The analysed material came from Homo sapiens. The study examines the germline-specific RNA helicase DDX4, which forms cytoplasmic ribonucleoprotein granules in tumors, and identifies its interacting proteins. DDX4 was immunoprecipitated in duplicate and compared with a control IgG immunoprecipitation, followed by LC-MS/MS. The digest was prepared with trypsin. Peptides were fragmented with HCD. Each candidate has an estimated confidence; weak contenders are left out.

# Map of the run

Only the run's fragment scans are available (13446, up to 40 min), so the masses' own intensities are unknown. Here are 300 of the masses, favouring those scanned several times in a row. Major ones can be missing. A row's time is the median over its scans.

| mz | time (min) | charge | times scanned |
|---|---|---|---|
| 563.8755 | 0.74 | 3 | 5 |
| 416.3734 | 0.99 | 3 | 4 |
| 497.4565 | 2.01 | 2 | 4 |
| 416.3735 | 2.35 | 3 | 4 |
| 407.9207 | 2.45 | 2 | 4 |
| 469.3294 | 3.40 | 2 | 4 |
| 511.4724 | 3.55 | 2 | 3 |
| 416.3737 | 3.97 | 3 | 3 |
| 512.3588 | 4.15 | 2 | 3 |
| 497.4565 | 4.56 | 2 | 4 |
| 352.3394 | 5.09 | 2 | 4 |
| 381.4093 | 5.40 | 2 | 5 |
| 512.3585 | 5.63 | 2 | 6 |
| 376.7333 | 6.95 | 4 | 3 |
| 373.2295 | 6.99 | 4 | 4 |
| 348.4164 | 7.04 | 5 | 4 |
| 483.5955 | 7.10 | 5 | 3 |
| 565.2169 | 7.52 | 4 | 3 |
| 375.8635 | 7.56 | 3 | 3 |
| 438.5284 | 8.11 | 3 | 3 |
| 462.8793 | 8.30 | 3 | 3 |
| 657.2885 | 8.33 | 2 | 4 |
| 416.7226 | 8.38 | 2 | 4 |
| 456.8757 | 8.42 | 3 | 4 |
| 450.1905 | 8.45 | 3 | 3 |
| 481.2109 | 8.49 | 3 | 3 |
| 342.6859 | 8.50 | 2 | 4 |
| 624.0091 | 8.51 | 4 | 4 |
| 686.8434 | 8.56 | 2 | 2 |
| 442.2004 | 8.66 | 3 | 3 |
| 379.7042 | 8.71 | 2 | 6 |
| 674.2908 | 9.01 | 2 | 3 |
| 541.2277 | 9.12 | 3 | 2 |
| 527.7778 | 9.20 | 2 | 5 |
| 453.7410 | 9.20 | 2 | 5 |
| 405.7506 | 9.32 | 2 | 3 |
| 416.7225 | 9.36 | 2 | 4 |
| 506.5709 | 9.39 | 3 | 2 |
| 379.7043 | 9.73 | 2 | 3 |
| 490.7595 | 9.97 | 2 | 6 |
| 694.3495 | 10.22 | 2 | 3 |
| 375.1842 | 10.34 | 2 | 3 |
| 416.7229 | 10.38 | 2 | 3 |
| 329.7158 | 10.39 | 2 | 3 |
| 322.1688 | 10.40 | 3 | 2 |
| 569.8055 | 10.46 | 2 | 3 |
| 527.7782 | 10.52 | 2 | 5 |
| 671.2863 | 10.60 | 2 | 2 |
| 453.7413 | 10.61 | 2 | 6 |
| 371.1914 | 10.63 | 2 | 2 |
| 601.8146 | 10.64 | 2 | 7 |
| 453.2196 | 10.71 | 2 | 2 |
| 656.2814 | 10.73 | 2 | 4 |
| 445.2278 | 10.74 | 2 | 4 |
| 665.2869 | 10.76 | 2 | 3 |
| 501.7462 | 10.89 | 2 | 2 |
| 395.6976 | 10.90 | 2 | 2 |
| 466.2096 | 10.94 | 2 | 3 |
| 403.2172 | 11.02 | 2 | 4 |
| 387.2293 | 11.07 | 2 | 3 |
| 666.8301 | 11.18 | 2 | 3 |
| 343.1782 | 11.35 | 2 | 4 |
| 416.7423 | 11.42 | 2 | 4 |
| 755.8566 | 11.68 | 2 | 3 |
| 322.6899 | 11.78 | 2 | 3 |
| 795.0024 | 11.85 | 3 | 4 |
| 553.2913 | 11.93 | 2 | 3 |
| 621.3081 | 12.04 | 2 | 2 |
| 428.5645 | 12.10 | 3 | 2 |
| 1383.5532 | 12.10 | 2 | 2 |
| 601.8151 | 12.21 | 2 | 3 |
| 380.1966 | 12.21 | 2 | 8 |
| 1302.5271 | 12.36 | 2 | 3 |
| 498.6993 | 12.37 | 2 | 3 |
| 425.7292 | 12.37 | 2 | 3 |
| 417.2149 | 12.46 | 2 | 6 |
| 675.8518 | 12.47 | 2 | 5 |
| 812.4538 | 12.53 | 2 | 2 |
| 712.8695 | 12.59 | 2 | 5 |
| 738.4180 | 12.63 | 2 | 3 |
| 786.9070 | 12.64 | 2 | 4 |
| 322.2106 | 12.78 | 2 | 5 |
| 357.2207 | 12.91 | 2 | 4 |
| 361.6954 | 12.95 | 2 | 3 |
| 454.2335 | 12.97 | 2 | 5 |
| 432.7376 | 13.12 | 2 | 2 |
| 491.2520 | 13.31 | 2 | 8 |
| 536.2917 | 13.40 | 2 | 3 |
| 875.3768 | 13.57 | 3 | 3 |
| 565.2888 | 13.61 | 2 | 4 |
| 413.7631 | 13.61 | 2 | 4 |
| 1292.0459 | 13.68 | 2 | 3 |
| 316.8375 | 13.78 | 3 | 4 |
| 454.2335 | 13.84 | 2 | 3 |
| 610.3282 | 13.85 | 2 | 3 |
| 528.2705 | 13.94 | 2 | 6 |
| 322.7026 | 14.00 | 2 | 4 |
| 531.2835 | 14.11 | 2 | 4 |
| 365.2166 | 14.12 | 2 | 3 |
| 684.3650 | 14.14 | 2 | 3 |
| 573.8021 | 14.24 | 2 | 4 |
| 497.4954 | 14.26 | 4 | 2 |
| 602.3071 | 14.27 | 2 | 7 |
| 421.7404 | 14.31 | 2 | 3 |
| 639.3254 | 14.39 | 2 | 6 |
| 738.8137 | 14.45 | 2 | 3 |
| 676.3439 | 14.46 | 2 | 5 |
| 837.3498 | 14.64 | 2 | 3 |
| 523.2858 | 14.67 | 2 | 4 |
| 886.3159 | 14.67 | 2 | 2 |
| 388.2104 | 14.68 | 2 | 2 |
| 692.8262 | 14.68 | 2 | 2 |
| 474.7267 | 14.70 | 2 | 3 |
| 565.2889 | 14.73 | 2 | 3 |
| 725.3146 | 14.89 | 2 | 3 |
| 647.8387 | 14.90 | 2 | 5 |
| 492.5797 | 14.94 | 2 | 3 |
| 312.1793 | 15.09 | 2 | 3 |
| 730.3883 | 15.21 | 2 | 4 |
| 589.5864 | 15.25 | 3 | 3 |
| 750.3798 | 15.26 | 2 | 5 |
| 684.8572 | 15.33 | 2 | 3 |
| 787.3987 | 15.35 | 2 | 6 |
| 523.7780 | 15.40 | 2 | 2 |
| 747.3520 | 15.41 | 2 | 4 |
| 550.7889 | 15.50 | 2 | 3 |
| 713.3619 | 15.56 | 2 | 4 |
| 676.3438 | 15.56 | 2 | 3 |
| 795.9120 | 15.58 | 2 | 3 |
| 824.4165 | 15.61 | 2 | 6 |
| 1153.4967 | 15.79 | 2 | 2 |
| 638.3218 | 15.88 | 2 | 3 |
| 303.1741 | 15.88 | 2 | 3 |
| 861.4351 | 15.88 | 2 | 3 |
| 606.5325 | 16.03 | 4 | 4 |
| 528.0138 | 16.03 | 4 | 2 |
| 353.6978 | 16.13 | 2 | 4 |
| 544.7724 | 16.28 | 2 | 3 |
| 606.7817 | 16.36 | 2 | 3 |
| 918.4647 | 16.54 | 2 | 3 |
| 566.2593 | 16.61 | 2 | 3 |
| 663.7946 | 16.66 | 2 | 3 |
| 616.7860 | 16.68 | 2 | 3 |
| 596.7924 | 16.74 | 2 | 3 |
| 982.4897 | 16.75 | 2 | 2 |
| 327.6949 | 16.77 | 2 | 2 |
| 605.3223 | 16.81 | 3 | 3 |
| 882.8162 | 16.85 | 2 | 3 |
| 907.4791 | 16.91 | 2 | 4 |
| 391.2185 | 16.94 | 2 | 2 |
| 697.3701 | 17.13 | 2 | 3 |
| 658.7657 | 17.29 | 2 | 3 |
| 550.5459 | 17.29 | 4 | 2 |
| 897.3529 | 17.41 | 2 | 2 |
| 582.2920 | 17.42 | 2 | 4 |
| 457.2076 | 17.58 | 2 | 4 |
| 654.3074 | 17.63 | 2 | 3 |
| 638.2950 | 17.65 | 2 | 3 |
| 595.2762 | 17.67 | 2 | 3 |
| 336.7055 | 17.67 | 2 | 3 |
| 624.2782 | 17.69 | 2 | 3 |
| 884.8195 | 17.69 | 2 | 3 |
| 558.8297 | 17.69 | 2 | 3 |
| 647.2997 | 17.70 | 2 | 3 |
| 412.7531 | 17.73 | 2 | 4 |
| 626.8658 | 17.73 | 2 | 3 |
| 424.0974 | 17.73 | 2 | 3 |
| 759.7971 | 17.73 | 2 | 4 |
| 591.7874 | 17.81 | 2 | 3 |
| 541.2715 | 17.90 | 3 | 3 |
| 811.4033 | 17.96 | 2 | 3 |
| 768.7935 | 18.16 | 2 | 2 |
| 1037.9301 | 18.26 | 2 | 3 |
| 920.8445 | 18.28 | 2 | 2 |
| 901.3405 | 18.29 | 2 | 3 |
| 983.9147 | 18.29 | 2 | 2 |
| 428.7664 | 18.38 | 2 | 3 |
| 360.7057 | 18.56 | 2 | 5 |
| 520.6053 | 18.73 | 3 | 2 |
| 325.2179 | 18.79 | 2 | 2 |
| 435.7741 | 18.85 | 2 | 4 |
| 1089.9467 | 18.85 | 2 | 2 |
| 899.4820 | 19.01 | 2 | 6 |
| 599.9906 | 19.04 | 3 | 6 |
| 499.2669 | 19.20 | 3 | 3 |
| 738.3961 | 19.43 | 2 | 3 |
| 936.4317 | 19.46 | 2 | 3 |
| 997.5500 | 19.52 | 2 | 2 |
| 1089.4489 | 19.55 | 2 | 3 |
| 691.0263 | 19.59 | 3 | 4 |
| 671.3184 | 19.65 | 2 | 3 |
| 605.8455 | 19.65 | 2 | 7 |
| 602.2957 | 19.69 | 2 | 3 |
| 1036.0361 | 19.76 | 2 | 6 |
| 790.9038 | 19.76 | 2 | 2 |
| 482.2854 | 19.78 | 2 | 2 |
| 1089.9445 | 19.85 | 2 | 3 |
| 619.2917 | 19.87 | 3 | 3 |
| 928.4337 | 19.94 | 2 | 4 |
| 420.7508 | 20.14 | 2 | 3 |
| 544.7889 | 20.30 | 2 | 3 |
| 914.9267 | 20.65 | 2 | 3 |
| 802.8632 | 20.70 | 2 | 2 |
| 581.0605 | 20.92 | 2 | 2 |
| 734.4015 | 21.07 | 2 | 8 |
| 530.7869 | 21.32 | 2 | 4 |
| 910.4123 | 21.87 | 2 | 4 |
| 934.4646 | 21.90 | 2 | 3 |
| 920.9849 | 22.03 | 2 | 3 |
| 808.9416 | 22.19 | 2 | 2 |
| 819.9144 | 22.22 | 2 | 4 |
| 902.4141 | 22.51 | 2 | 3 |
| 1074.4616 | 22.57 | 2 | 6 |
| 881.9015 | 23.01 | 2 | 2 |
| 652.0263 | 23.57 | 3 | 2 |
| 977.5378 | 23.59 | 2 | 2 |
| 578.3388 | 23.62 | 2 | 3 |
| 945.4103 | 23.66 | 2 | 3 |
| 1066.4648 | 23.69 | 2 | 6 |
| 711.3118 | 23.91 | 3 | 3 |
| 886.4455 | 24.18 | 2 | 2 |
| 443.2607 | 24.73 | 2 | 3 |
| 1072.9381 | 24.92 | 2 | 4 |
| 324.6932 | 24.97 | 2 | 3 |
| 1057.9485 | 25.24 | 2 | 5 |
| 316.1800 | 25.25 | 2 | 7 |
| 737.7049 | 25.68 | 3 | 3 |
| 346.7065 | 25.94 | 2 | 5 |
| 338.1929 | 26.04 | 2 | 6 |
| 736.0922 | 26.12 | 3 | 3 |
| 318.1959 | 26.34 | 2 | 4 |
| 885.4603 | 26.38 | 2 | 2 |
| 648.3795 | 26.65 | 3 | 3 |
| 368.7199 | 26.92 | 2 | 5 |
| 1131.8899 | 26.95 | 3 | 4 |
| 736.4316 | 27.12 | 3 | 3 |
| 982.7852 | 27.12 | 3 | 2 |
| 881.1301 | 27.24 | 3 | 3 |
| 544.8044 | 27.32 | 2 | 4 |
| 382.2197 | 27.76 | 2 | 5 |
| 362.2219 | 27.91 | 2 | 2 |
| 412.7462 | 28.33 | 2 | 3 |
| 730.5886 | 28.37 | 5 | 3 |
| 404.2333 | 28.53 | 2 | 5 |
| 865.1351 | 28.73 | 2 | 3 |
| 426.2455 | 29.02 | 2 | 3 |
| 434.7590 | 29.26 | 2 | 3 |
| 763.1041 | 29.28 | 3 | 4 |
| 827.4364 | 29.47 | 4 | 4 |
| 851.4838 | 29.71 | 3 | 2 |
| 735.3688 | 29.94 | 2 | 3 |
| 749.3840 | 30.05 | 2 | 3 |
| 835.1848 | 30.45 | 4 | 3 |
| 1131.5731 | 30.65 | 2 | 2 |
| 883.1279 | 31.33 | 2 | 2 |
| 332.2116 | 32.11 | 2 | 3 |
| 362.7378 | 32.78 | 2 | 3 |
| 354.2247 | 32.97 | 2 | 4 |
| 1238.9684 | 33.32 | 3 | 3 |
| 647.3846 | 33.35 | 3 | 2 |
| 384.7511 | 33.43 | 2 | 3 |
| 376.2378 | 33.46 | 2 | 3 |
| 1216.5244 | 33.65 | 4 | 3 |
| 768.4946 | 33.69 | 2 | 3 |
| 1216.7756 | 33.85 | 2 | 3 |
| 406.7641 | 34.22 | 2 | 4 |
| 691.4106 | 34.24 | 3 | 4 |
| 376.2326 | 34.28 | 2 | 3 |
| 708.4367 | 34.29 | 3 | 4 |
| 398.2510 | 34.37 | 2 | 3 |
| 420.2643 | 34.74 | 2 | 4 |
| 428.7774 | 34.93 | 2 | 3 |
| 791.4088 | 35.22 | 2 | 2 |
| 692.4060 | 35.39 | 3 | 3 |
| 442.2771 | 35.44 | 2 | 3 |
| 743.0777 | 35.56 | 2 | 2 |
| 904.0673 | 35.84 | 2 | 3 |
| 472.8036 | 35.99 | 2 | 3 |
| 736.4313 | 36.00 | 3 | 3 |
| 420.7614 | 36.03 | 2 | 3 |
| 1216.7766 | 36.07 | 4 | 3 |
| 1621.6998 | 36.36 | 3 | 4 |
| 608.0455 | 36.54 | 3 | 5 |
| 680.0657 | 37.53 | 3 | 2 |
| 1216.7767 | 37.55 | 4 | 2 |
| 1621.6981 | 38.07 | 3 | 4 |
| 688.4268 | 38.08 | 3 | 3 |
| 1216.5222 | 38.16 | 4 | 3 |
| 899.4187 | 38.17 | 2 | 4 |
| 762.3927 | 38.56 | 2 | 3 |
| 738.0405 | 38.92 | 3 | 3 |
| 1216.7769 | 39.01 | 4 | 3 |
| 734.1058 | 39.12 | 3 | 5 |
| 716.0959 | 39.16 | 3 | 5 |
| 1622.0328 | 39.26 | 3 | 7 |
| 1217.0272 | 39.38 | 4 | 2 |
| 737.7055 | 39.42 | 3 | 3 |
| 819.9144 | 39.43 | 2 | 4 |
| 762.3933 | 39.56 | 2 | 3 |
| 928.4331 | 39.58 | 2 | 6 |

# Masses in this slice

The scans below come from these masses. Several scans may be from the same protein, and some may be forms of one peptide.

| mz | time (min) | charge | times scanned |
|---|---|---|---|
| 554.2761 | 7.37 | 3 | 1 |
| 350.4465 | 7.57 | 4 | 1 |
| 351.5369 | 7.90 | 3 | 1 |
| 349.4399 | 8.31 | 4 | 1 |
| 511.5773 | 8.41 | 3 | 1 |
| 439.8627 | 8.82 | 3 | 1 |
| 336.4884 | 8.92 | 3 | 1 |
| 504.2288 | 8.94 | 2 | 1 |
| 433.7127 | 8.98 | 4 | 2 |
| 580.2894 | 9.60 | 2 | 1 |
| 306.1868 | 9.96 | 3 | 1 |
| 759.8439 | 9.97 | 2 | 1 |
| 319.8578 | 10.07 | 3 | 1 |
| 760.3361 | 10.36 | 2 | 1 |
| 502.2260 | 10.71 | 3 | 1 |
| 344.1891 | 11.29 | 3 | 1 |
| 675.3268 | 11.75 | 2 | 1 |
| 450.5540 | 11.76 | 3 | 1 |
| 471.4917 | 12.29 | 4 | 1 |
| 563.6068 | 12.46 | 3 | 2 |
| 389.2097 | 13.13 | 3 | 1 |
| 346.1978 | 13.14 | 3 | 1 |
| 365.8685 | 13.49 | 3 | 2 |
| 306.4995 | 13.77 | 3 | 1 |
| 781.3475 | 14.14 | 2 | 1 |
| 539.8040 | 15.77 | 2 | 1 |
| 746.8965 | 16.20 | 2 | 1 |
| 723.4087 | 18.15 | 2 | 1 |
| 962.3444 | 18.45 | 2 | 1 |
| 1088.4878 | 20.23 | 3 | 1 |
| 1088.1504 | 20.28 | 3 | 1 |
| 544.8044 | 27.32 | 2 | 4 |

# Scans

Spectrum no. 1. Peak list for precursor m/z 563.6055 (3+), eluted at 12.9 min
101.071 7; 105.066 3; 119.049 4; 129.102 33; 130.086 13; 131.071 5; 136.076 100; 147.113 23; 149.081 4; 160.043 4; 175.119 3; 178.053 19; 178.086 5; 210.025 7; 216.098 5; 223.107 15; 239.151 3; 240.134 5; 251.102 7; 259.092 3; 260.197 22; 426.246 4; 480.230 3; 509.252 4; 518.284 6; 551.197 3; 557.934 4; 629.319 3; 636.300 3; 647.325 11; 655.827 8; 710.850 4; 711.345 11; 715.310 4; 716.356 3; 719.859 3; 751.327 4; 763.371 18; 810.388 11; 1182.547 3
Identified fragments: y1 147.11, y2 260.20, y4 518.28, y5 647.33, y6 810.39, y9 1182.55, y10++ 655.83, y11++ 719.86, y12++ 763.37, y12+++ 509.25, b2 251.10, b5 636.30, b6 751.33, b11++ 715.31, y1-H2O 129.10, y1-NH3 130.09, y5-H2O 629.32, y11-H2O++ 710.85, y11-NH3++ 711.35, a2 223.11, p-NH3+++ 557.93, int. SQ 216.10, int. EE 259.09, int. YEEE 551.20, Imm-Q 101.07, Imm-Y 136.08
Candidates, best first:
- YSQKEDKYEEEIK (99%)

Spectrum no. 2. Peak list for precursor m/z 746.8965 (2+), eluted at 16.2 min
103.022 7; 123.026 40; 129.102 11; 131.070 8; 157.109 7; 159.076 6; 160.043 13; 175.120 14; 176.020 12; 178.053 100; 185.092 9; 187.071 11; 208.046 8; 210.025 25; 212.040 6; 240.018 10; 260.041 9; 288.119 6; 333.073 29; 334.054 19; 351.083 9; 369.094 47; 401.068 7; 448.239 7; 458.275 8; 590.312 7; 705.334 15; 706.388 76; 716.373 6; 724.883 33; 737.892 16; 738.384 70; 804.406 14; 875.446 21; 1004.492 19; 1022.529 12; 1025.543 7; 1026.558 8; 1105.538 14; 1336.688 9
Identified fragments: y1 175.12, y14 1336.69, b4 448.24, b10 1022.53, y1-H2O 157.11, p-H2O++ 737.89, p-NH3++ 738.38
Candidates, best first:
- RGFSTTSAITPAAGR (90%)
Another precursor seems to contribute: GETTTEAVDAATAEK [z=2] - b2 187.07, b3 288.12, y6 590.31, y8 804.41, y9 875.45, y10 1004.49, y11 1105.54

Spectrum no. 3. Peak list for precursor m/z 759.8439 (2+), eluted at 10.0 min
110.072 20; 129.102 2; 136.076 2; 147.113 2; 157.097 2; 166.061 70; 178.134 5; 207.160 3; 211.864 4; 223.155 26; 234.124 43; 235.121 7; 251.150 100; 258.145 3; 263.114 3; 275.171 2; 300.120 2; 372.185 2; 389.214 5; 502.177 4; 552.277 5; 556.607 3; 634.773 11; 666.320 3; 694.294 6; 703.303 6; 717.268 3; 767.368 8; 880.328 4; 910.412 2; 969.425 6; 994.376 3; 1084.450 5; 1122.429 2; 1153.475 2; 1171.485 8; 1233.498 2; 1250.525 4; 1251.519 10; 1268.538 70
Identified fragments: y1 147.11, y2 275.17, y3 389.21, y4 552.28, y5 666.32, y6 767.37, y8 969.43, y9 1084.45, y10 1171.49, y11 1268.54, y11++ 634.77, y12++ 703.30, b2 251.15, y1-H2O 129.10, y2-NH3 258.15, y3-NH3 372.19, y10-H2O 1153.48, y11-H2O 1250.53, y11-NH3 1251.52, y12-H2O++ 694.29, a2 223.16, int. HP 235.12, int. PSD 300.12, int. PSDSD 502.18, Imm-H 110.07, Imm-Y 136.08
Candidates, best first:
- IHPSDSDTNYNQK (99%)

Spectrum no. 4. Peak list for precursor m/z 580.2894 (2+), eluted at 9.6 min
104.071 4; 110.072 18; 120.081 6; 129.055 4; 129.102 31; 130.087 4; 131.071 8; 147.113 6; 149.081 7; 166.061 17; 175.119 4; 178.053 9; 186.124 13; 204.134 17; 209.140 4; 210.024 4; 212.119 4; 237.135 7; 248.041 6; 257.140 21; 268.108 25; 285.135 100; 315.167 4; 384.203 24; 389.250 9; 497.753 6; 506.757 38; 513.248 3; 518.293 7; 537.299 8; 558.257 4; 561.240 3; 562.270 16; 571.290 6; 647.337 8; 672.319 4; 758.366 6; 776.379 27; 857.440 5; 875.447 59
Identified fragments: y1 147.11, y2 204.13, y4 389.25, y5 518.29, y6 647.34, y7 776.38, y8 875.45, y9++ 506.76, b2 285.14, b3 384.20, b4 513.25, y1-H2O 129.10, y1-NH3 130.09, y2-H2O 186.12, y6-H2O++ 315.17, y7-H2O 758.37, y8-H2O 857.44, y9-H2O++ 497.75, a2 257.14, p-H2O++ 571.29, int. HV-CO 209.14, int. HV 237.14, Imm-H 110.07, Imm-F 120.08
Candidates, best first:
- FHVEEEGKGK (99%)

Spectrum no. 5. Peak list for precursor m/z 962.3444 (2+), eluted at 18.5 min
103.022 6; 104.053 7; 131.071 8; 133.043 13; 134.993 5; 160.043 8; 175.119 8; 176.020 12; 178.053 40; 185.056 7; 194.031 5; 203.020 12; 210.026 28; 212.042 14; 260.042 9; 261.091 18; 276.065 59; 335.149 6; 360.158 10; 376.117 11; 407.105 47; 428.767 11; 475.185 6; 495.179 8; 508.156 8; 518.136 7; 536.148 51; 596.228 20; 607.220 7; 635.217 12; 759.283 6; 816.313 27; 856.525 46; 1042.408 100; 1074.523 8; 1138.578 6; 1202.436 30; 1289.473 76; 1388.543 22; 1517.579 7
Identified fragments: none
Candidates, best first: unassigned

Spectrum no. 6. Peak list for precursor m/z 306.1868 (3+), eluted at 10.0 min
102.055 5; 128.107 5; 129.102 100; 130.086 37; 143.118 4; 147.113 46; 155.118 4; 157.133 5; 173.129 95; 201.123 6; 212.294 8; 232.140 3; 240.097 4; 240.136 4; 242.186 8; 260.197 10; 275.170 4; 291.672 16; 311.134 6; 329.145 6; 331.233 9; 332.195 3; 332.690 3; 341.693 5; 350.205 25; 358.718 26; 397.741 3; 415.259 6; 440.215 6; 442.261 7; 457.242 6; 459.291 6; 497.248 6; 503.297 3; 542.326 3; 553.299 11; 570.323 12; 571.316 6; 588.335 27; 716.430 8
Identified fragments: y1 147.11, y2 260.20, y3 331.23, y4 459.29, y5 588.34, y6 716.43, y6++ 358.72, y7++ 415.26, b2 201.12, y1-H2O 129.10, y1-NH3 130.09, y2-H2O 242.19, y4-NH3 442.26, y5-H2O 570.32, y6-NH3++ 350.21, a2 173.13, int. EQA-H2O 311.13, int. EQA 329.15, int. KEQA 457.24, Imm-E 102.06
Candidates, best first:
- SLKEQAIK (99%)

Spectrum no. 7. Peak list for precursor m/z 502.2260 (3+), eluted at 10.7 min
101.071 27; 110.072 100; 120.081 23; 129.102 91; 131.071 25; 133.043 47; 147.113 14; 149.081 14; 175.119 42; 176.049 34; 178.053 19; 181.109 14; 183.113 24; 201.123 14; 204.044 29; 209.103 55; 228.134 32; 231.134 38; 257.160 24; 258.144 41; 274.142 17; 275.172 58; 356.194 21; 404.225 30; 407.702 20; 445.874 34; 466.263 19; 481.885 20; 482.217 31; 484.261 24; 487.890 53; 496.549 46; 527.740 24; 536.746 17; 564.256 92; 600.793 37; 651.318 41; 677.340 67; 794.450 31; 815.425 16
Identified fragments: y1 175.12, y3 404.23, y4 564.26, y5 677.34, y6++ 407.70, y8++ 536.75, y9++ 600.79, y10++ 651.32, b1 204.04, y8-H2O++ 527.74, a1 176.05, p-NH3+++ 496.55, int. KE 258.14, Imm-Q 101.07, Imm-H 110.07, Imm-C(cam) 133.04
Candidates, best first:
- (carb)-C(cam)TKEEHLC(cam)TQR (90%)

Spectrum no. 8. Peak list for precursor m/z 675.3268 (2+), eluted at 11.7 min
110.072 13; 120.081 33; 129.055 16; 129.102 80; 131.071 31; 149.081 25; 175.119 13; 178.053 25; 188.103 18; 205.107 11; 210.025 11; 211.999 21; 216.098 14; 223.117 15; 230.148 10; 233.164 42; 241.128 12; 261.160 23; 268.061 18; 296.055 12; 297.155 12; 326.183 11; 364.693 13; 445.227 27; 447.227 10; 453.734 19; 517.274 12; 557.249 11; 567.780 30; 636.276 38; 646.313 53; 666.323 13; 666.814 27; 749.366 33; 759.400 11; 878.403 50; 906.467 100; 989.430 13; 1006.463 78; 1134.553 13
Identified fragments: y1 175.12, y5 636.28, y6 749.37, y7 878.40, y8 1006.46, y9 1134.55, y9++ 567.78, b2 216.10, y8-NH3 989.43, b3-H2O 326.18, a2 188.10, p-H2O++ 666.32, p-NH3++ 666.81
Candidates, best first:
- NTKQEISEMNR (99%)

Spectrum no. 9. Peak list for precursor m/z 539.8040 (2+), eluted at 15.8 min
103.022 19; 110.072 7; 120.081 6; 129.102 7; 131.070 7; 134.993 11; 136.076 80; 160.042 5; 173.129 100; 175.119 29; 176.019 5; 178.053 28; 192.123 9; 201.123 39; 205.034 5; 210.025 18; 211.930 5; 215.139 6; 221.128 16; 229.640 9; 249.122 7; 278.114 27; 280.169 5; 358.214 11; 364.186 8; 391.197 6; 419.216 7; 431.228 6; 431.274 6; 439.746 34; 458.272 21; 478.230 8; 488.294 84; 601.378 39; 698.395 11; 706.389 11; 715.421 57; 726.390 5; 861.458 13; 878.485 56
Identified fragments: y1 175.12, y4 431.27, y5 488.29, y6 601.38, y7 715.42, y7++ 358.21, y8 878.49, y8++ 439.75, b2 201.12, b3 364.19, b4 478.23, y7-NH3 698.40, y8-NH3 861.46, y8-NH3++ 431.23, a2 173.13, int. YN 278.11, int. LYN 391.20, Imm-Y 136.08
Candidates, best first:
- SLYNLGGAKR (99%)

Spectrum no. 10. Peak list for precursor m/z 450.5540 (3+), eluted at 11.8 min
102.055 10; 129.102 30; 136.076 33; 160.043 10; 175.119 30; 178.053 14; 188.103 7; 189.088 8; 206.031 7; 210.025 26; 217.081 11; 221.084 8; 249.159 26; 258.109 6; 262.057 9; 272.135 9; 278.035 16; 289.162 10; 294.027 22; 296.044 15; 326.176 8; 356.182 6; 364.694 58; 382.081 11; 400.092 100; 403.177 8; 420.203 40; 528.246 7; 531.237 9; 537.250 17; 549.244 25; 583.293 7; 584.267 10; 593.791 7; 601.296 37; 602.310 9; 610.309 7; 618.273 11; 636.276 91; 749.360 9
The same neutral mass as scan 8, in a different charge state and at about the same time. Shared peaks include that scan's y1, y5 and y6.
Identified fragments: y1 175.12, y2 289.16, y3 420.20, y4 549.24, y5 636.28, y6 749.36, b5 601.30, y2-NH3 272.14, y3-NH3 403.18, y4-H2O 531.24, b5-NH3 584.27, a2 188.10, Imm-E 102.06
Candidates, best first:
- NTKQEISEMNR (99%)

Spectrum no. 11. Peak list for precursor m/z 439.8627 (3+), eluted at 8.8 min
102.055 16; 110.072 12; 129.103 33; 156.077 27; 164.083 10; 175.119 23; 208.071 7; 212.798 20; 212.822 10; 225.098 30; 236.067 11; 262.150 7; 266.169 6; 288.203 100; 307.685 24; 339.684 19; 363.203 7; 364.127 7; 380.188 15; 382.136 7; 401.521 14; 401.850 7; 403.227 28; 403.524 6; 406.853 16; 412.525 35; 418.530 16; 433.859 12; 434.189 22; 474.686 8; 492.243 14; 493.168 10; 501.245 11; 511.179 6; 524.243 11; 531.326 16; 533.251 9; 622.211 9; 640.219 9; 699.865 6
Identified fragments: none
Candidates, best first: unassigned

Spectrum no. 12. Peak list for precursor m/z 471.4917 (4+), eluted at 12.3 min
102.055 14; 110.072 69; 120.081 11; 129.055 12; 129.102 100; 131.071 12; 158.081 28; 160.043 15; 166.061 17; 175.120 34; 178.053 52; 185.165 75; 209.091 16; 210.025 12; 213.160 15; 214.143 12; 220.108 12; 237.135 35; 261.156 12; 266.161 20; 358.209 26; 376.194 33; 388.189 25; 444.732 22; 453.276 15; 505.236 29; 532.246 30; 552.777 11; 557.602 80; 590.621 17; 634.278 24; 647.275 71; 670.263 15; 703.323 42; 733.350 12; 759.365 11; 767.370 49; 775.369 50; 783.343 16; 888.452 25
Identified fragments: y1 175.12, y4 532.25, y5 647.28, y6 775.37, y6++ 388.19, y7 888.45, y7++ 444.73, y9++ 552.78, y12++ 703.32, y13++ 767.37, y14+++ 557.60, y15+++ 590.62, b2 213.16, a2 185.17, int. VH 237.14, int. HK 266.16, Imm-E 102.06, Imm-H 110.07
Candidates, best first:
- IVHKGDECILKDNNER (99%)

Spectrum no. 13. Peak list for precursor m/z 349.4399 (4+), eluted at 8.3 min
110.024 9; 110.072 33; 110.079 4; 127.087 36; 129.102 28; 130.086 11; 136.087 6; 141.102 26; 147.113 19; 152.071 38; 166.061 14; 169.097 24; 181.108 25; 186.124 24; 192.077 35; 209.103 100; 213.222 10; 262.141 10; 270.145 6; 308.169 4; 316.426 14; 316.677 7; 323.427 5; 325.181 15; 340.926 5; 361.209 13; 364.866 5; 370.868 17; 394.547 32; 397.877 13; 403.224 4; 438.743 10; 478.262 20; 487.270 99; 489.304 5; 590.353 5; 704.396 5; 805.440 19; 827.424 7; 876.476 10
Identified fragments: y1 147.11, y2 262.14, y3 361.21, y3++ 181.11, y4 489.30, y5 590.35, y6 704.40, y7 805.44, y7++ 403.22, y8 876.48, y8++ 438.74, y9++ 487.27, y9+++ 325.18, y10+++ 370.87, y11+++ 394.55, y1-H2O 129.10, y1-NH3 130.09, y9-H2O++ 478.26, a2 186.12, int. PA-CO 141.10, int. PA 169.10, int. AH 209.10, int. PAT 270.15, int. VAH 308.17, Imm-H 110.07
Candidates, best first:
- NVAHPATNTKVDK (99%)

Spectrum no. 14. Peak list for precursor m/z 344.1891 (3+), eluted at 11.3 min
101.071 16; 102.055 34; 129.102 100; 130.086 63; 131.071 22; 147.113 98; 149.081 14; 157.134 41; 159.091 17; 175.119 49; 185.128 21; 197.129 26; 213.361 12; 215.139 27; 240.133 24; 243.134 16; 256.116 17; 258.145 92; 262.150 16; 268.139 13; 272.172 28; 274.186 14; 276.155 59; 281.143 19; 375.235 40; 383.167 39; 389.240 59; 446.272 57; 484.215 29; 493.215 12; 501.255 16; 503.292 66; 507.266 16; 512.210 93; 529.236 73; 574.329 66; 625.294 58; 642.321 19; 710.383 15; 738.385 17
Identified fragments: y1 147.11, y3 389.24, b6 642.32, y1-H2O 129.10, y1-NH3 130.09, b6-NH3 625.29, a1 101.07, Imm-E 102.06
Candidates, best first:
- QITNANELK (75%)
- QITNANLEK (20%)
- EIRNELEK (5%)

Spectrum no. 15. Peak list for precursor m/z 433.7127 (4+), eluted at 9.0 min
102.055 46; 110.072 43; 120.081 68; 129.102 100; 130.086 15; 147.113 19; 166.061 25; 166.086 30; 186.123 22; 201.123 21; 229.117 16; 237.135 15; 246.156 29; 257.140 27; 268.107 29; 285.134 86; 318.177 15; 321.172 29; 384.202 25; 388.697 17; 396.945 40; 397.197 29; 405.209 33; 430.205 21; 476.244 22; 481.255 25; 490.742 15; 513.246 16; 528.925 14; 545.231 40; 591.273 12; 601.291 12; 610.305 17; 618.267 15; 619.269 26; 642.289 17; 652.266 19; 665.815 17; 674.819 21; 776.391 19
Compared with scan 4, the neutral mass is about 572.26 Da heavier. Recurring here: that scan's b2, b3, b4 and y1. Moved by the same mass: scan 4's y2 to 776.39 (y8 here).
Identified fragments: y1 147.11, y3 318.18, y4 405.21, y5 476.24, y6 591.27, y8 776.39, y8++ 388.70, y10++ 481.26, y10+++ 321.17, y12++ 610.31, y13++ 674.82, y15+++ 528.93, y15++++ 396.95, b2 285.13, b3 384.20, b4 513.25, b5 642.29, y1-H2O 129.10, y1-NH3 130.09, y12-H2O++ 601.29, y13-H2O++ 665.82, a2 257.14, int. GK 186.12, int. VE-CO 201.12, int. VE 229.12, int. HV 237.14, Imm-E 102.06, Imm-H 110.07, Imm-F 120.08, y15++++ iso1 397.20
Candidates, best first:
- FHVEEEGKGKDASGNK (99%)

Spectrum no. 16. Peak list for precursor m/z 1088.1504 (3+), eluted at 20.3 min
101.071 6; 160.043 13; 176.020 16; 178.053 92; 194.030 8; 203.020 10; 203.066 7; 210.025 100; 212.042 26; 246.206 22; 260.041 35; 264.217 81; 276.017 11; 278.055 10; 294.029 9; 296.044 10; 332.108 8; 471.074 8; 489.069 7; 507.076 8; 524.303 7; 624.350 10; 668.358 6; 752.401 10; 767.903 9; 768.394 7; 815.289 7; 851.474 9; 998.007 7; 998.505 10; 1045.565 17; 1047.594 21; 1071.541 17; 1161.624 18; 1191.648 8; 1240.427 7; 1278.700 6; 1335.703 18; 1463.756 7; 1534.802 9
Identified fragments: y5 624.35, y6 752.40, y7 851.47, y9 1047.59, y9++ 524.30, y11 1191.65, y12 1278.70, y13 1335.70, y13++ 668.36, y14 1463.76, y15 1534.80, y15++ 767.90, b2 203.07, b3 332.11, b10 1240.43, b13++ 815.29, Imm-Q 101.07
Candidates, best first:
- SDEYNSHDEYTC(cam)QVAQGSGSPVVQSFSRK (90%)

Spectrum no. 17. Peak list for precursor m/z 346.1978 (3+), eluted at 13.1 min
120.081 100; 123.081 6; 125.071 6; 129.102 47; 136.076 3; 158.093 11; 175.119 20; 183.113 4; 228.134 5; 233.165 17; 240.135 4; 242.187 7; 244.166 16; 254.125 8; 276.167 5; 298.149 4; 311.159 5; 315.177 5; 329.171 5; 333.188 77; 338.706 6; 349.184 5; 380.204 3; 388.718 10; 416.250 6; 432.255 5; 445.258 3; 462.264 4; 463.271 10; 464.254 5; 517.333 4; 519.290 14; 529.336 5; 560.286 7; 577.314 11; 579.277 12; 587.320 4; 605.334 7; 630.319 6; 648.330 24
Identified fragments: y1 175.12, y4 432.26, y6 648.33, b2 242.19, b5 605.33, y1-NH3 158.09, y6-H2O 630.32, b5-H2O 587.32, Imm-F 120.08
Candidates, best first:
- KLFSELGSR (70%)
- something else (30%)

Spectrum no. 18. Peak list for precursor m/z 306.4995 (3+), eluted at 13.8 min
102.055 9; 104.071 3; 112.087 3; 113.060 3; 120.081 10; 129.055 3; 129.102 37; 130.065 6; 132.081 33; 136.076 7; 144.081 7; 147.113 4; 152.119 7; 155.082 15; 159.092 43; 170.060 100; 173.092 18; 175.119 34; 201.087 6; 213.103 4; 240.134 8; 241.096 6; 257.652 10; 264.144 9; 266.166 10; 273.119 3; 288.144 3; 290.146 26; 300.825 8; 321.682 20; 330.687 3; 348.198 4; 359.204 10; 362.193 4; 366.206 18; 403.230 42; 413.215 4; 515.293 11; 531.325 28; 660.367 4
Identified fragments: y1 175.12, y2 290.15, y3 403.23, y4 531.33, y4++ 266.17, y5 660.37, y5++ 330.69, y6++ 366.21, y2-NH3 273.12, y4-NH3++ 257.65, y5-H2O++ 321.68, p-NH3+++ 300.83, int. AE-CO 173.09, int. AE 201.09, Imm-E 102.06, Imm-R-NH3 112.09, Imm-W 159.09
Candidates, best first:
- WAEKLDR (99%)

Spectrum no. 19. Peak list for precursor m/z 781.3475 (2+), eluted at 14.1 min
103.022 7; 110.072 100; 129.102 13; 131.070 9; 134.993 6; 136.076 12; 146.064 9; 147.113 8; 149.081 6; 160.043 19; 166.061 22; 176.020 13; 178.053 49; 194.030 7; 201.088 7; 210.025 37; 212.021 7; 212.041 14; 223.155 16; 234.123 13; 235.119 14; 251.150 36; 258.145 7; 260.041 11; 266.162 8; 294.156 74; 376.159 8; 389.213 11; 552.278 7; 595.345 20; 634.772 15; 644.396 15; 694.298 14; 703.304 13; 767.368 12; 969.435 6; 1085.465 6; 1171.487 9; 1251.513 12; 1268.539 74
Relative to scan 3, the neutral mass is about 43.01 Da heavier. Recurring here: that scan's y3, y4, y6, y8, y10, y11, y11++ and y12++. Moved by the same mass: that scan's b2 to 294.16.
Identified fragments: y1 147.11, y3 389.21, y4 552.28, y6 767.37, y8 969.44, y10 1171.49, y11 1268.54, y11++ 634.77, y12++ 703.30, b2 294.16, y2-NH3 258.15, y11-NH3 1251.51, y12-H2O++ 694.30, a1 129.10, a2 266.16, int. HP 235.12, Imm-H 110.07, Imm-Y 136.08
Candidates, best first:
- (carb)-IHPSDSDTNYNQK (85%)
- something else (15%)

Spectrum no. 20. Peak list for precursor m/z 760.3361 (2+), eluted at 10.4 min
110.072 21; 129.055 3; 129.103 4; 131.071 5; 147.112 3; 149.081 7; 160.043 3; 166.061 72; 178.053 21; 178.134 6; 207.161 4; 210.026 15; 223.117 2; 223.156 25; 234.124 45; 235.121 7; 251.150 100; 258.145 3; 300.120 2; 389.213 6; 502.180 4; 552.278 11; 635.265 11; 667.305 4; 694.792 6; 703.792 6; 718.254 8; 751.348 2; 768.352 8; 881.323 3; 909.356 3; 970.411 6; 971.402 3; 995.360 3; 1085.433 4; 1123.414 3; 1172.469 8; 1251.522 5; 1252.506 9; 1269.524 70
Compared with scan 3, this peptide measures about 0.98 Da heavier. The peaks in common include scan 3's b2, y1, y3 and y4. Moved by the same mass: scan 3's y5 to 667.31, y6 to 768.35, y8 to 970.41, y9 to 1085.43, y10 to 1172.47.
Identified fragments: y1 147.11, y3 389.21, y4 552.28, y5 667.31, y6 768.35, y8 970.41, y9 1085.43, y10 1172.47, y11 1269.52, y11++ 635.27, y12++ 703.79, b2 251.15, y1-H2O 129.10, y2-NH3 258.15, y11-H2O 1251.52, y11-NH3 1252.51, y12-H2O++ 694.79, a2 223.16, int. PSD 300.12, int. PSDSD 502.18, Imm-H 110.07
Candidates, best first:
- IHPSDSDTN(deam)YNQK (99%)

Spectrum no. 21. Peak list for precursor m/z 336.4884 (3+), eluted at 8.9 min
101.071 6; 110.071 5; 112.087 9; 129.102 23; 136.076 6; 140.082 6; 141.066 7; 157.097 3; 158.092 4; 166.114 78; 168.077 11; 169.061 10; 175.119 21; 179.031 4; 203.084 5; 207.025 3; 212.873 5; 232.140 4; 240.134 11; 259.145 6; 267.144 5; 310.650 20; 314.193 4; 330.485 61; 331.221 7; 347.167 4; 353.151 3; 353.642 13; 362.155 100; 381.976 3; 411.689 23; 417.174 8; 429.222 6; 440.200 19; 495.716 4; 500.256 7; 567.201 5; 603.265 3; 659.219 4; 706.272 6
Identified fragments: y1 175.12, y2 331.22, y2++ 166.11, y4++ 259.15, y5++ 310.65, y6++ 362.16, y7++ 411.69, y8++ 440.20, b8++ 417.17, y2-NH3 314.19, y3-NH3 429.22, y4-NH3 500.26, y5-NH3 603.27, y6-NH3 706.27, y6-H2O++ 353.15, y6-NH3++ 353.64, b2-H2O 168.08, b2-NH3 169.06, b3-H2O 267.14, a1 101.07, a2 158.09, p-H2O+++ 330.49, int. GV-CO 129.10, int. GV 157.10, int. CC-CO 179.03, int. VC 203.08, int. CC 207.03, Imm-R-NH3 112.09
Candidates, best first:
- QGVCCADRR (99%)

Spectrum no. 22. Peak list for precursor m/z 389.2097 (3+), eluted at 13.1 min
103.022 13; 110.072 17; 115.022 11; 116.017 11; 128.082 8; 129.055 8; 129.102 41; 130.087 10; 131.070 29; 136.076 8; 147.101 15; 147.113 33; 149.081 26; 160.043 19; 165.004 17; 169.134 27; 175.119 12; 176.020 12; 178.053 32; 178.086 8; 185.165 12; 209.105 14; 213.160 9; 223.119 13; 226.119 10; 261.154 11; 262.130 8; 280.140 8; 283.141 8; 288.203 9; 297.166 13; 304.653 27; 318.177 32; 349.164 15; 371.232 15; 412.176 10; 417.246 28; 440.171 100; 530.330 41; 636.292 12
Identified fragments: y1 147.11, y2 261.15, y3 318.18, y4 417.25, y5 530.33, b2 209.11, b3 280.14, b4 440.17, b6 636.29, y1-H2O 129.10, y1-NH3 130.09, b3-H2O 262.13, a4 412.18, int. VL-CO 185.17, int. VL 213.16, Imm-H 110.07
Candidates, best first:
- HAAC(cam)PVLVGNK (99%)

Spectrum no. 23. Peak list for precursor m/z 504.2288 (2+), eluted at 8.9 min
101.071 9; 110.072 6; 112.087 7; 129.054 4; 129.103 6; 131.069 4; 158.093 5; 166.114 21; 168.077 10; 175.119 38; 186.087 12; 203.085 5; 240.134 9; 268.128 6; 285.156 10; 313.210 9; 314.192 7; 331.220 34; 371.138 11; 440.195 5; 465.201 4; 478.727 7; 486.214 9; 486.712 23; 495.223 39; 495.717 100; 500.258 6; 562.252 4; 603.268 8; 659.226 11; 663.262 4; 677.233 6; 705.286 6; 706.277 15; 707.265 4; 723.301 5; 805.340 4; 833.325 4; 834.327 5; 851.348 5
The same neutral mass as scan 21, at another charge and at about the same time. Shared peaks include scan 21's y1, y2 and y8++.
Identified fragments: y1 175.12, y2 331.22, y6 723.30, y8++ 440.20, b2 186.09, b3 285.16, b7 677.23, y2-H2O 313.21, y2-NH3 314.19, y4-NH3 500.26, y5-NH3 603.27, y6-H2O 705.29, y6-NH3 706.28, y7-NH3 805.34, b2-H2O 168.08, b3-NH3 268.13, b4-NH3 371.14, b7-H2O 659.23, a1 101.07, a2 158.09, p-H2O++ 495.22, p-NH3++ 495.72, int. VC 203.09, Imm-R-NH3 112.09
Candidates, best first:
- QGVCCADRR (99%)

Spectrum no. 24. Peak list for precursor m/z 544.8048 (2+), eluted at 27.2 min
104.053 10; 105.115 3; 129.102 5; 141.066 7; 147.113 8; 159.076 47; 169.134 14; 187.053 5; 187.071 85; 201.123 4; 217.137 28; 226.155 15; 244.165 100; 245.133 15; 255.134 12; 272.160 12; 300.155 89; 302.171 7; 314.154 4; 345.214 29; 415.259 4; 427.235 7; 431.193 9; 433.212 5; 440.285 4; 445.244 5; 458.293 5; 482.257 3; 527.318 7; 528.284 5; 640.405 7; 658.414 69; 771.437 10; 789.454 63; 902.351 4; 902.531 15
Identified fragments: y1 147.11, y2 244.17, y3 345.21, y4 458.29, y6 658.41, y7 789.45, y8 902.53, b2 187.07, b3 300.16, b4 431.19, y1-H2O 129.10, y2-H2O 226.16, y4-H2O 440.29, y5-H2O 527.32, y6-H2O 640.41, y7-H2O 771.44, a2 159.08, a3 272.16, int. IS 201.12, int. LM-CO 217.14, int. LM 245.13, int. SLT 302.17, int. LMIS 445.24, Imm-M 104.05
Candidates, best first:
- DALMISLTPK (99%)

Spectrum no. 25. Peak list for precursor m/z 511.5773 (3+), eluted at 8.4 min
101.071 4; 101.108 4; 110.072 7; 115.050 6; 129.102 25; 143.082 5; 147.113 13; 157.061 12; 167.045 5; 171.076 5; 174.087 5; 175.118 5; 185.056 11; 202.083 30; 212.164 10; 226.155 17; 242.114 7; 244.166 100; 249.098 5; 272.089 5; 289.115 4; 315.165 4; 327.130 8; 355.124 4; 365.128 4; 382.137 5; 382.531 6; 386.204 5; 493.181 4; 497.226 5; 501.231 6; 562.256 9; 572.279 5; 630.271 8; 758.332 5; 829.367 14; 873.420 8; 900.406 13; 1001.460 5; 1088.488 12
Identified fragments: y1 147.11, y2 244.17, y11++ 572.28, b2 202.08, b3 289.12, y1-H2O 129.10, y2-H2O 226.16, b2-NH3 185.06, b3-NH3 272.09, a2 174.09, int. AA 143.08, int. DAK 315.17, int. DAKA 386.20, Imm-Q 101.07, Imm-K 101.11
Candidates, best first:
- SNSTAAQEDAKADPK (90%)

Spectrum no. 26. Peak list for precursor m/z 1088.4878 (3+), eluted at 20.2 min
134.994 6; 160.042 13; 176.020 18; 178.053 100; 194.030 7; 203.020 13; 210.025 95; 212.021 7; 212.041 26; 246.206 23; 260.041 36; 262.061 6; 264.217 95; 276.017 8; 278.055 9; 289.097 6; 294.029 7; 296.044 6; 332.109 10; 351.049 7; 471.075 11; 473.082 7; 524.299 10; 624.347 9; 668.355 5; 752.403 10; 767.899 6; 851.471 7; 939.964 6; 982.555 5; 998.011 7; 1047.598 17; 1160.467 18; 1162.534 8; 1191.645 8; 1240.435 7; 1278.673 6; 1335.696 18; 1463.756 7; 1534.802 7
Identified fragments: y5 624.35, y6 752.40, y7 851.47, y9 1047.60, y9++ 524.30, y11 1191.65, y12 1278.67, y13 1335.70, y13++ 668.36, y14 1463.76, y15 1534.80, y15++ 767.90, b3 332.11, b10 1240.44
Candidates, best first:
- SDEYNSHDEYTC(cam)QVAQGSGSPVVQSFSRK isolated at M+1 (90%)

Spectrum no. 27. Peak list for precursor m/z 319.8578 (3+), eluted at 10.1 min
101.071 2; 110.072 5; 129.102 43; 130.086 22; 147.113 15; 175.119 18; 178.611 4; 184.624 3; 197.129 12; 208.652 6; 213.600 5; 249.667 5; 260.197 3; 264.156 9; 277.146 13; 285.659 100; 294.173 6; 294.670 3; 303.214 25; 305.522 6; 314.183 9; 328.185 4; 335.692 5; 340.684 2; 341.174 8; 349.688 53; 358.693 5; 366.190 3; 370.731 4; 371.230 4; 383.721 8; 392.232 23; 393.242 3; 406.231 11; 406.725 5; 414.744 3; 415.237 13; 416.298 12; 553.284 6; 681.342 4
Identified fragments: y1 147.11, y2 260.20, b2++ 178.61, b4++ 285.66, b5++ 349.69, b6++ 406.23, y1-H2O 129.10, y1-NH3 130.09, y3-NH3 371.23, b4-NH3 553.28, b4-NH3++ 277.15, b5-NH3 681.34, b5-H2O++ 340.68, b5-NH3++ 341.17, p-NH3+++ 314.18, Imm-Q 101.07
Candidates, best first:
- (carb)-RRVDQLK (85%)
- something else (15%)

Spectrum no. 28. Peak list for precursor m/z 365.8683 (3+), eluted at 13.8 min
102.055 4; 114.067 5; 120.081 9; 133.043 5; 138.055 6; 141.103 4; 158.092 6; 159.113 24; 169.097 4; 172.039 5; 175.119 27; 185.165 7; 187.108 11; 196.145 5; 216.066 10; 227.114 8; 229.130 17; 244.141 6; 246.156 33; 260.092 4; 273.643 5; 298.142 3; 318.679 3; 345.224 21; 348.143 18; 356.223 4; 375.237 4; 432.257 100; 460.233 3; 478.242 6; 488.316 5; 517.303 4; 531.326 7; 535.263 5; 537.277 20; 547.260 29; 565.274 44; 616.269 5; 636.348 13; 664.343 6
Identified fragments: y1 175.12, y2 246.16, y3 345.22, y4 432.26, y5 531.33, b2 244.14, b4 478.24, b5 565.27, b6 664.34, y1-NH3 158.09, y2-NH3 229.13, b2-NH3 227.11, b4-H2O 460.23, b5-H2O 547.26, a5 537.28, a6 636.35, int. SV-CO 159.11, int. SV-H2O 169.10, int. SV 187.11, Imm-F 120.08
Candidates, best first:
- SRFSSVSVAR (99%)

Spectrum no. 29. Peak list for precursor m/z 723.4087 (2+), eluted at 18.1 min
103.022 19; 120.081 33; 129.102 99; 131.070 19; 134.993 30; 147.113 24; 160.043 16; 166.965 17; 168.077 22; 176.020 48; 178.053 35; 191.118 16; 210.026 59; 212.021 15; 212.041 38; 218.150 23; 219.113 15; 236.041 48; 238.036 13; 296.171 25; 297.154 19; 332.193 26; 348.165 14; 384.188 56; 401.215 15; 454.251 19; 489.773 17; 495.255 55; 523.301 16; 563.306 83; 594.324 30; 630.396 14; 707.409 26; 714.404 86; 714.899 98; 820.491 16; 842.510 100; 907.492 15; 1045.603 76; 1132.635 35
Identified fragments: y1 147.11, y2 218.15, y3 332.19, y4 495.26, y5 594.32, y6 707.41, y7 820.49, y9 1045.60, y9++ 523.30, y10 1132.64, b4 401.22, y1-H2O 129.10, b2-H2O 168.08, b3-H2O 296.17, b3-NH3 297.15, b4-NH3 384.19, p-H2O++ 714.40, p-NH3++ 714.90
Candidates, best first:
- QGKSPQLLVYNAK (99%)

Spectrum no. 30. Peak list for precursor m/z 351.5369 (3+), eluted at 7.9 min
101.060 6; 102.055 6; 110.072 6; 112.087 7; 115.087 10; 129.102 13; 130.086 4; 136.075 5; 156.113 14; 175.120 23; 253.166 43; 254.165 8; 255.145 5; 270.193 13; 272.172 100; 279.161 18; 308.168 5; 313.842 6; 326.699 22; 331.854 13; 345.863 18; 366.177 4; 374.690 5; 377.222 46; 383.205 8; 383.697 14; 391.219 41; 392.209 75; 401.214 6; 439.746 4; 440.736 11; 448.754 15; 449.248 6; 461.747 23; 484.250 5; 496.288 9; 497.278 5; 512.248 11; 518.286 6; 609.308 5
Identified fragments: y1 175.12, y2 272.17, y3 401.21, y4++ 279.16, y6++ 392.21, y7+++ 313.84, b2 270.19, b4 496.29, b5++ 326.70, b6++ 391.22, b7++ 439.75, y2-NH3 255.15, y3-H2O 383.21, y6-NH3++ 383.70, y7-NH3++ 461.75, b2-NH3 253.17, p-NH3+++ 345.86, int. PERE 512.25, Imm-E 102.06, Imm-R-NH3 112.09
Candidates, best first:
- LRPEREPR (99%)

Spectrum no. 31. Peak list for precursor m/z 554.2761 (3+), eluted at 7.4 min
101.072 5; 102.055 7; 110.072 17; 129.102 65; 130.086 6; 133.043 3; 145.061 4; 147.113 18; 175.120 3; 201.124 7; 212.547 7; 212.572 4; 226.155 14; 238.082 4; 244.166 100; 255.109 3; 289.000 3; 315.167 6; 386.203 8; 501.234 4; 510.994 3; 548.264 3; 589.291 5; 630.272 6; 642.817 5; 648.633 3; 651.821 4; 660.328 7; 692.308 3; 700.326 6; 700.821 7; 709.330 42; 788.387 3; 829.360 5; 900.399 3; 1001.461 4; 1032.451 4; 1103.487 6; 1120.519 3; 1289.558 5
Identified fragments: y1 147.11, y2 244.17, b6 589.29, b7 660.33, b8 788.39, b10 1032.45, b11 1103.49, b13++ 651.82, b14++ 709.33, y1-H2O 129.10, y1-NH3 130.09, y2-H2O 226.16, b5-NH3 501.23, b9-NH3 900.40, b13-H2O++ 642.82, b14-H2O++ 700.33, b14-NH3++ 700.82, p-H2O+++ 548.26, int. DAK 315.17, int. DAKA 386.20, Imm-Q 101.07, Imm-E 102.06
Candidates, best first:
- KSNSTAAQEDAKADPK (99%)

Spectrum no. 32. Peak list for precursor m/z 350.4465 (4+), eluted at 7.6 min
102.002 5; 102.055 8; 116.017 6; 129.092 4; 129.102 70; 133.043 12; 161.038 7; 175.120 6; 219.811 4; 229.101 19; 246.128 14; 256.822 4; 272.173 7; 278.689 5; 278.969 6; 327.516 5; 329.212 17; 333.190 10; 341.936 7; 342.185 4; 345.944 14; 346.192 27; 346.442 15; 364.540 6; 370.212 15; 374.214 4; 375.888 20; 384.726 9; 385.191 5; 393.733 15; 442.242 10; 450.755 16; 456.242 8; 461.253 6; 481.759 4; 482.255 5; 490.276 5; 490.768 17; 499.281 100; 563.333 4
Identified fragments: y1 175.12, y2 272.17, y4++ 278.69, y5++ 329.21, y5+++ 219.81, y6++ 393.73, y7++ 450.76, y8++ 499.28, y8+++ 333.19, y9++ 563.33, y9+++ 375.89, y6-H2O++ 384.73, y7-NH3++ 442.24, y8-H2O++ 490.28, y8-NH3++ 490.77, b3-NH3 385.19, a1 133.04, a2 246.13, p-H2O++++ 345.94, p-NH3++++ 346.19, Imm-E 102.06, p-NH3++++ iso1 346.44
Candidates, best first:
- C(cam)IKPNETKRPR (99%)

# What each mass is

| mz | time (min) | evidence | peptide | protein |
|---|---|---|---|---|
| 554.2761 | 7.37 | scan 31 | KSNSTAAQEDAKADPK | ZNF185 |
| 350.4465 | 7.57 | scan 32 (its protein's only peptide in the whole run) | C(cam)IKPNETKRPR | MYO1F (rests on one peptide) |
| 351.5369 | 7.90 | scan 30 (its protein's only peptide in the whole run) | LRPEREPR | TRIM28 (rests on one peptide) |
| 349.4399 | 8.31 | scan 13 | NVAHPATNTKVDK | - |
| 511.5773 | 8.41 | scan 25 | SNSTAAQEDAKADPK | ZNF185 |
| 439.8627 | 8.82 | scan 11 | unlabelled | - |
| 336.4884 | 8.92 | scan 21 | QGVCCADRR | GRN |
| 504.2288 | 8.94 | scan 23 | QGVCCADRR | GRN |
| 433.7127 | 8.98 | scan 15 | FHVEEEGKGKDASGNK | PGK1 |
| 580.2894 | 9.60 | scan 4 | FHVEEEGKGK | PGK1 |
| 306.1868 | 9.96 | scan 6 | SLKEQAIK | DSP |
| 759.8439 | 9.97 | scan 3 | IHPSDSDTNYNQK | - |
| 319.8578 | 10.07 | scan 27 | (carb)-RRVDQLK | KRT1 (or a close relative), a contaminant |
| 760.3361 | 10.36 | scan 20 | IHPSDSDTN(deam)YNQK | - |
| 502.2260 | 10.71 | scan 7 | (carb)-C(cam)TKEEHLC(cam)TQR | TPM3 |
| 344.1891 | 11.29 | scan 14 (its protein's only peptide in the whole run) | QITNANELK (uncertain) | MYO9B, if the peptide is right (rests on one peptide) |
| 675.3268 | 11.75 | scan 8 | NTKQEISEMNR | KRT75 (or a close relative), a contaminant |
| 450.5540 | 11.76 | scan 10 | NTKQEISEMNR | KRT75 (or a close relative), a contaminant |
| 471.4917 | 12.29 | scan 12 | IVHKGDECILKDNNER | DSP |
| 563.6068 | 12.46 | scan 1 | YSQKEDKYEEEIK | TPM3 (or a close relative) |
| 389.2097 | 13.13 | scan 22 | HAAC(cam)PVLVGNK | P4HA1 |
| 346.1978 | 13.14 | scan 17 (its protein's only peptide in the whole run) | KLFSELGSR (uncertain) | FAM3A, if the peptide is right (rests on one peptide) |
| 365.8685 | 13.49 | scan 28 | SRFSSVSVAR | KRT75 (or a close relative), a contaminant |
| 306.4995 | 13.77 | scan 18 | WAEKLDR | P4HA1 |
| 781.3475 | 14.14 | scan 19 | (carb)-IHPSDSDTNYNQK | - |
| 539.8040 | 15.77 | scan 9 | SLYNLGGAKR | KRT75 (or a close relative), a contaminant |
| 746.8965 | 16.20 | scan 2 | RGFSTTSAITPAAGR | KRT75 (or a close relative), a contaminant |
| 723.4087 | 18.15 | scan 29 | QGKSPQLLVYNAK | - |
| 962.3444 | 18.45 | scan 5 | unlabelled | - |
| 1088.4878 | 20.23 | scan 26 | SDEYNSHDEYTC(cam)QVAQGSGSPVVQSFSRK isolated at M+1 | - |
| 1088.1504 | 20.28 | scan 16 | SDEYNSHDEYTC(cam)QVAQGSGSPVVQSFSRK | - |
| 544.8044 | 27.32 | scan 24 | DALMISLTPK | - |

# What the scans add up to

- Scans 1 and 7: 2 peptides of Isoform 2 of Tropomyosin alpha-3 chain (TPM3, P06753-2). These scans cover residues 178-190 and 226-236 of its 248 residues. 1 of the peptides could also come from a close relative.
- Scans 2, 8, 9, 10 and 28: 4 peptides of Keratin, type II cytoskeletal 75 (KRT75, O95678), a common contaminant. These scans cover residues 15-39, 61-70 and 362-372 of its 551 residues.
- Scans 4 and 15: 2 peptides of Phosphoglycerate kinase 1 (PGK1, P00558). These scans cover residues 124-139 of its 417 residues.
- Scans 6 and 12: 2 peptides of Desmoplakin (DSP, P15924). These scans cover residues 475-490 and 1604-1611 of its 2871 residues.
- Scans 18 and 22: 2 peptides of Prolyl 4-hydroxylase subunit alpha-1 (P4HA1, P13674). These scans cover residues 59-65 and 500-510 of its 534 residues.
- Scans 25 and 31: 2 peptides of Zinc finger protein 185 (ZNF185, O15231). These scans cover residues 387-402 of its 689 residues.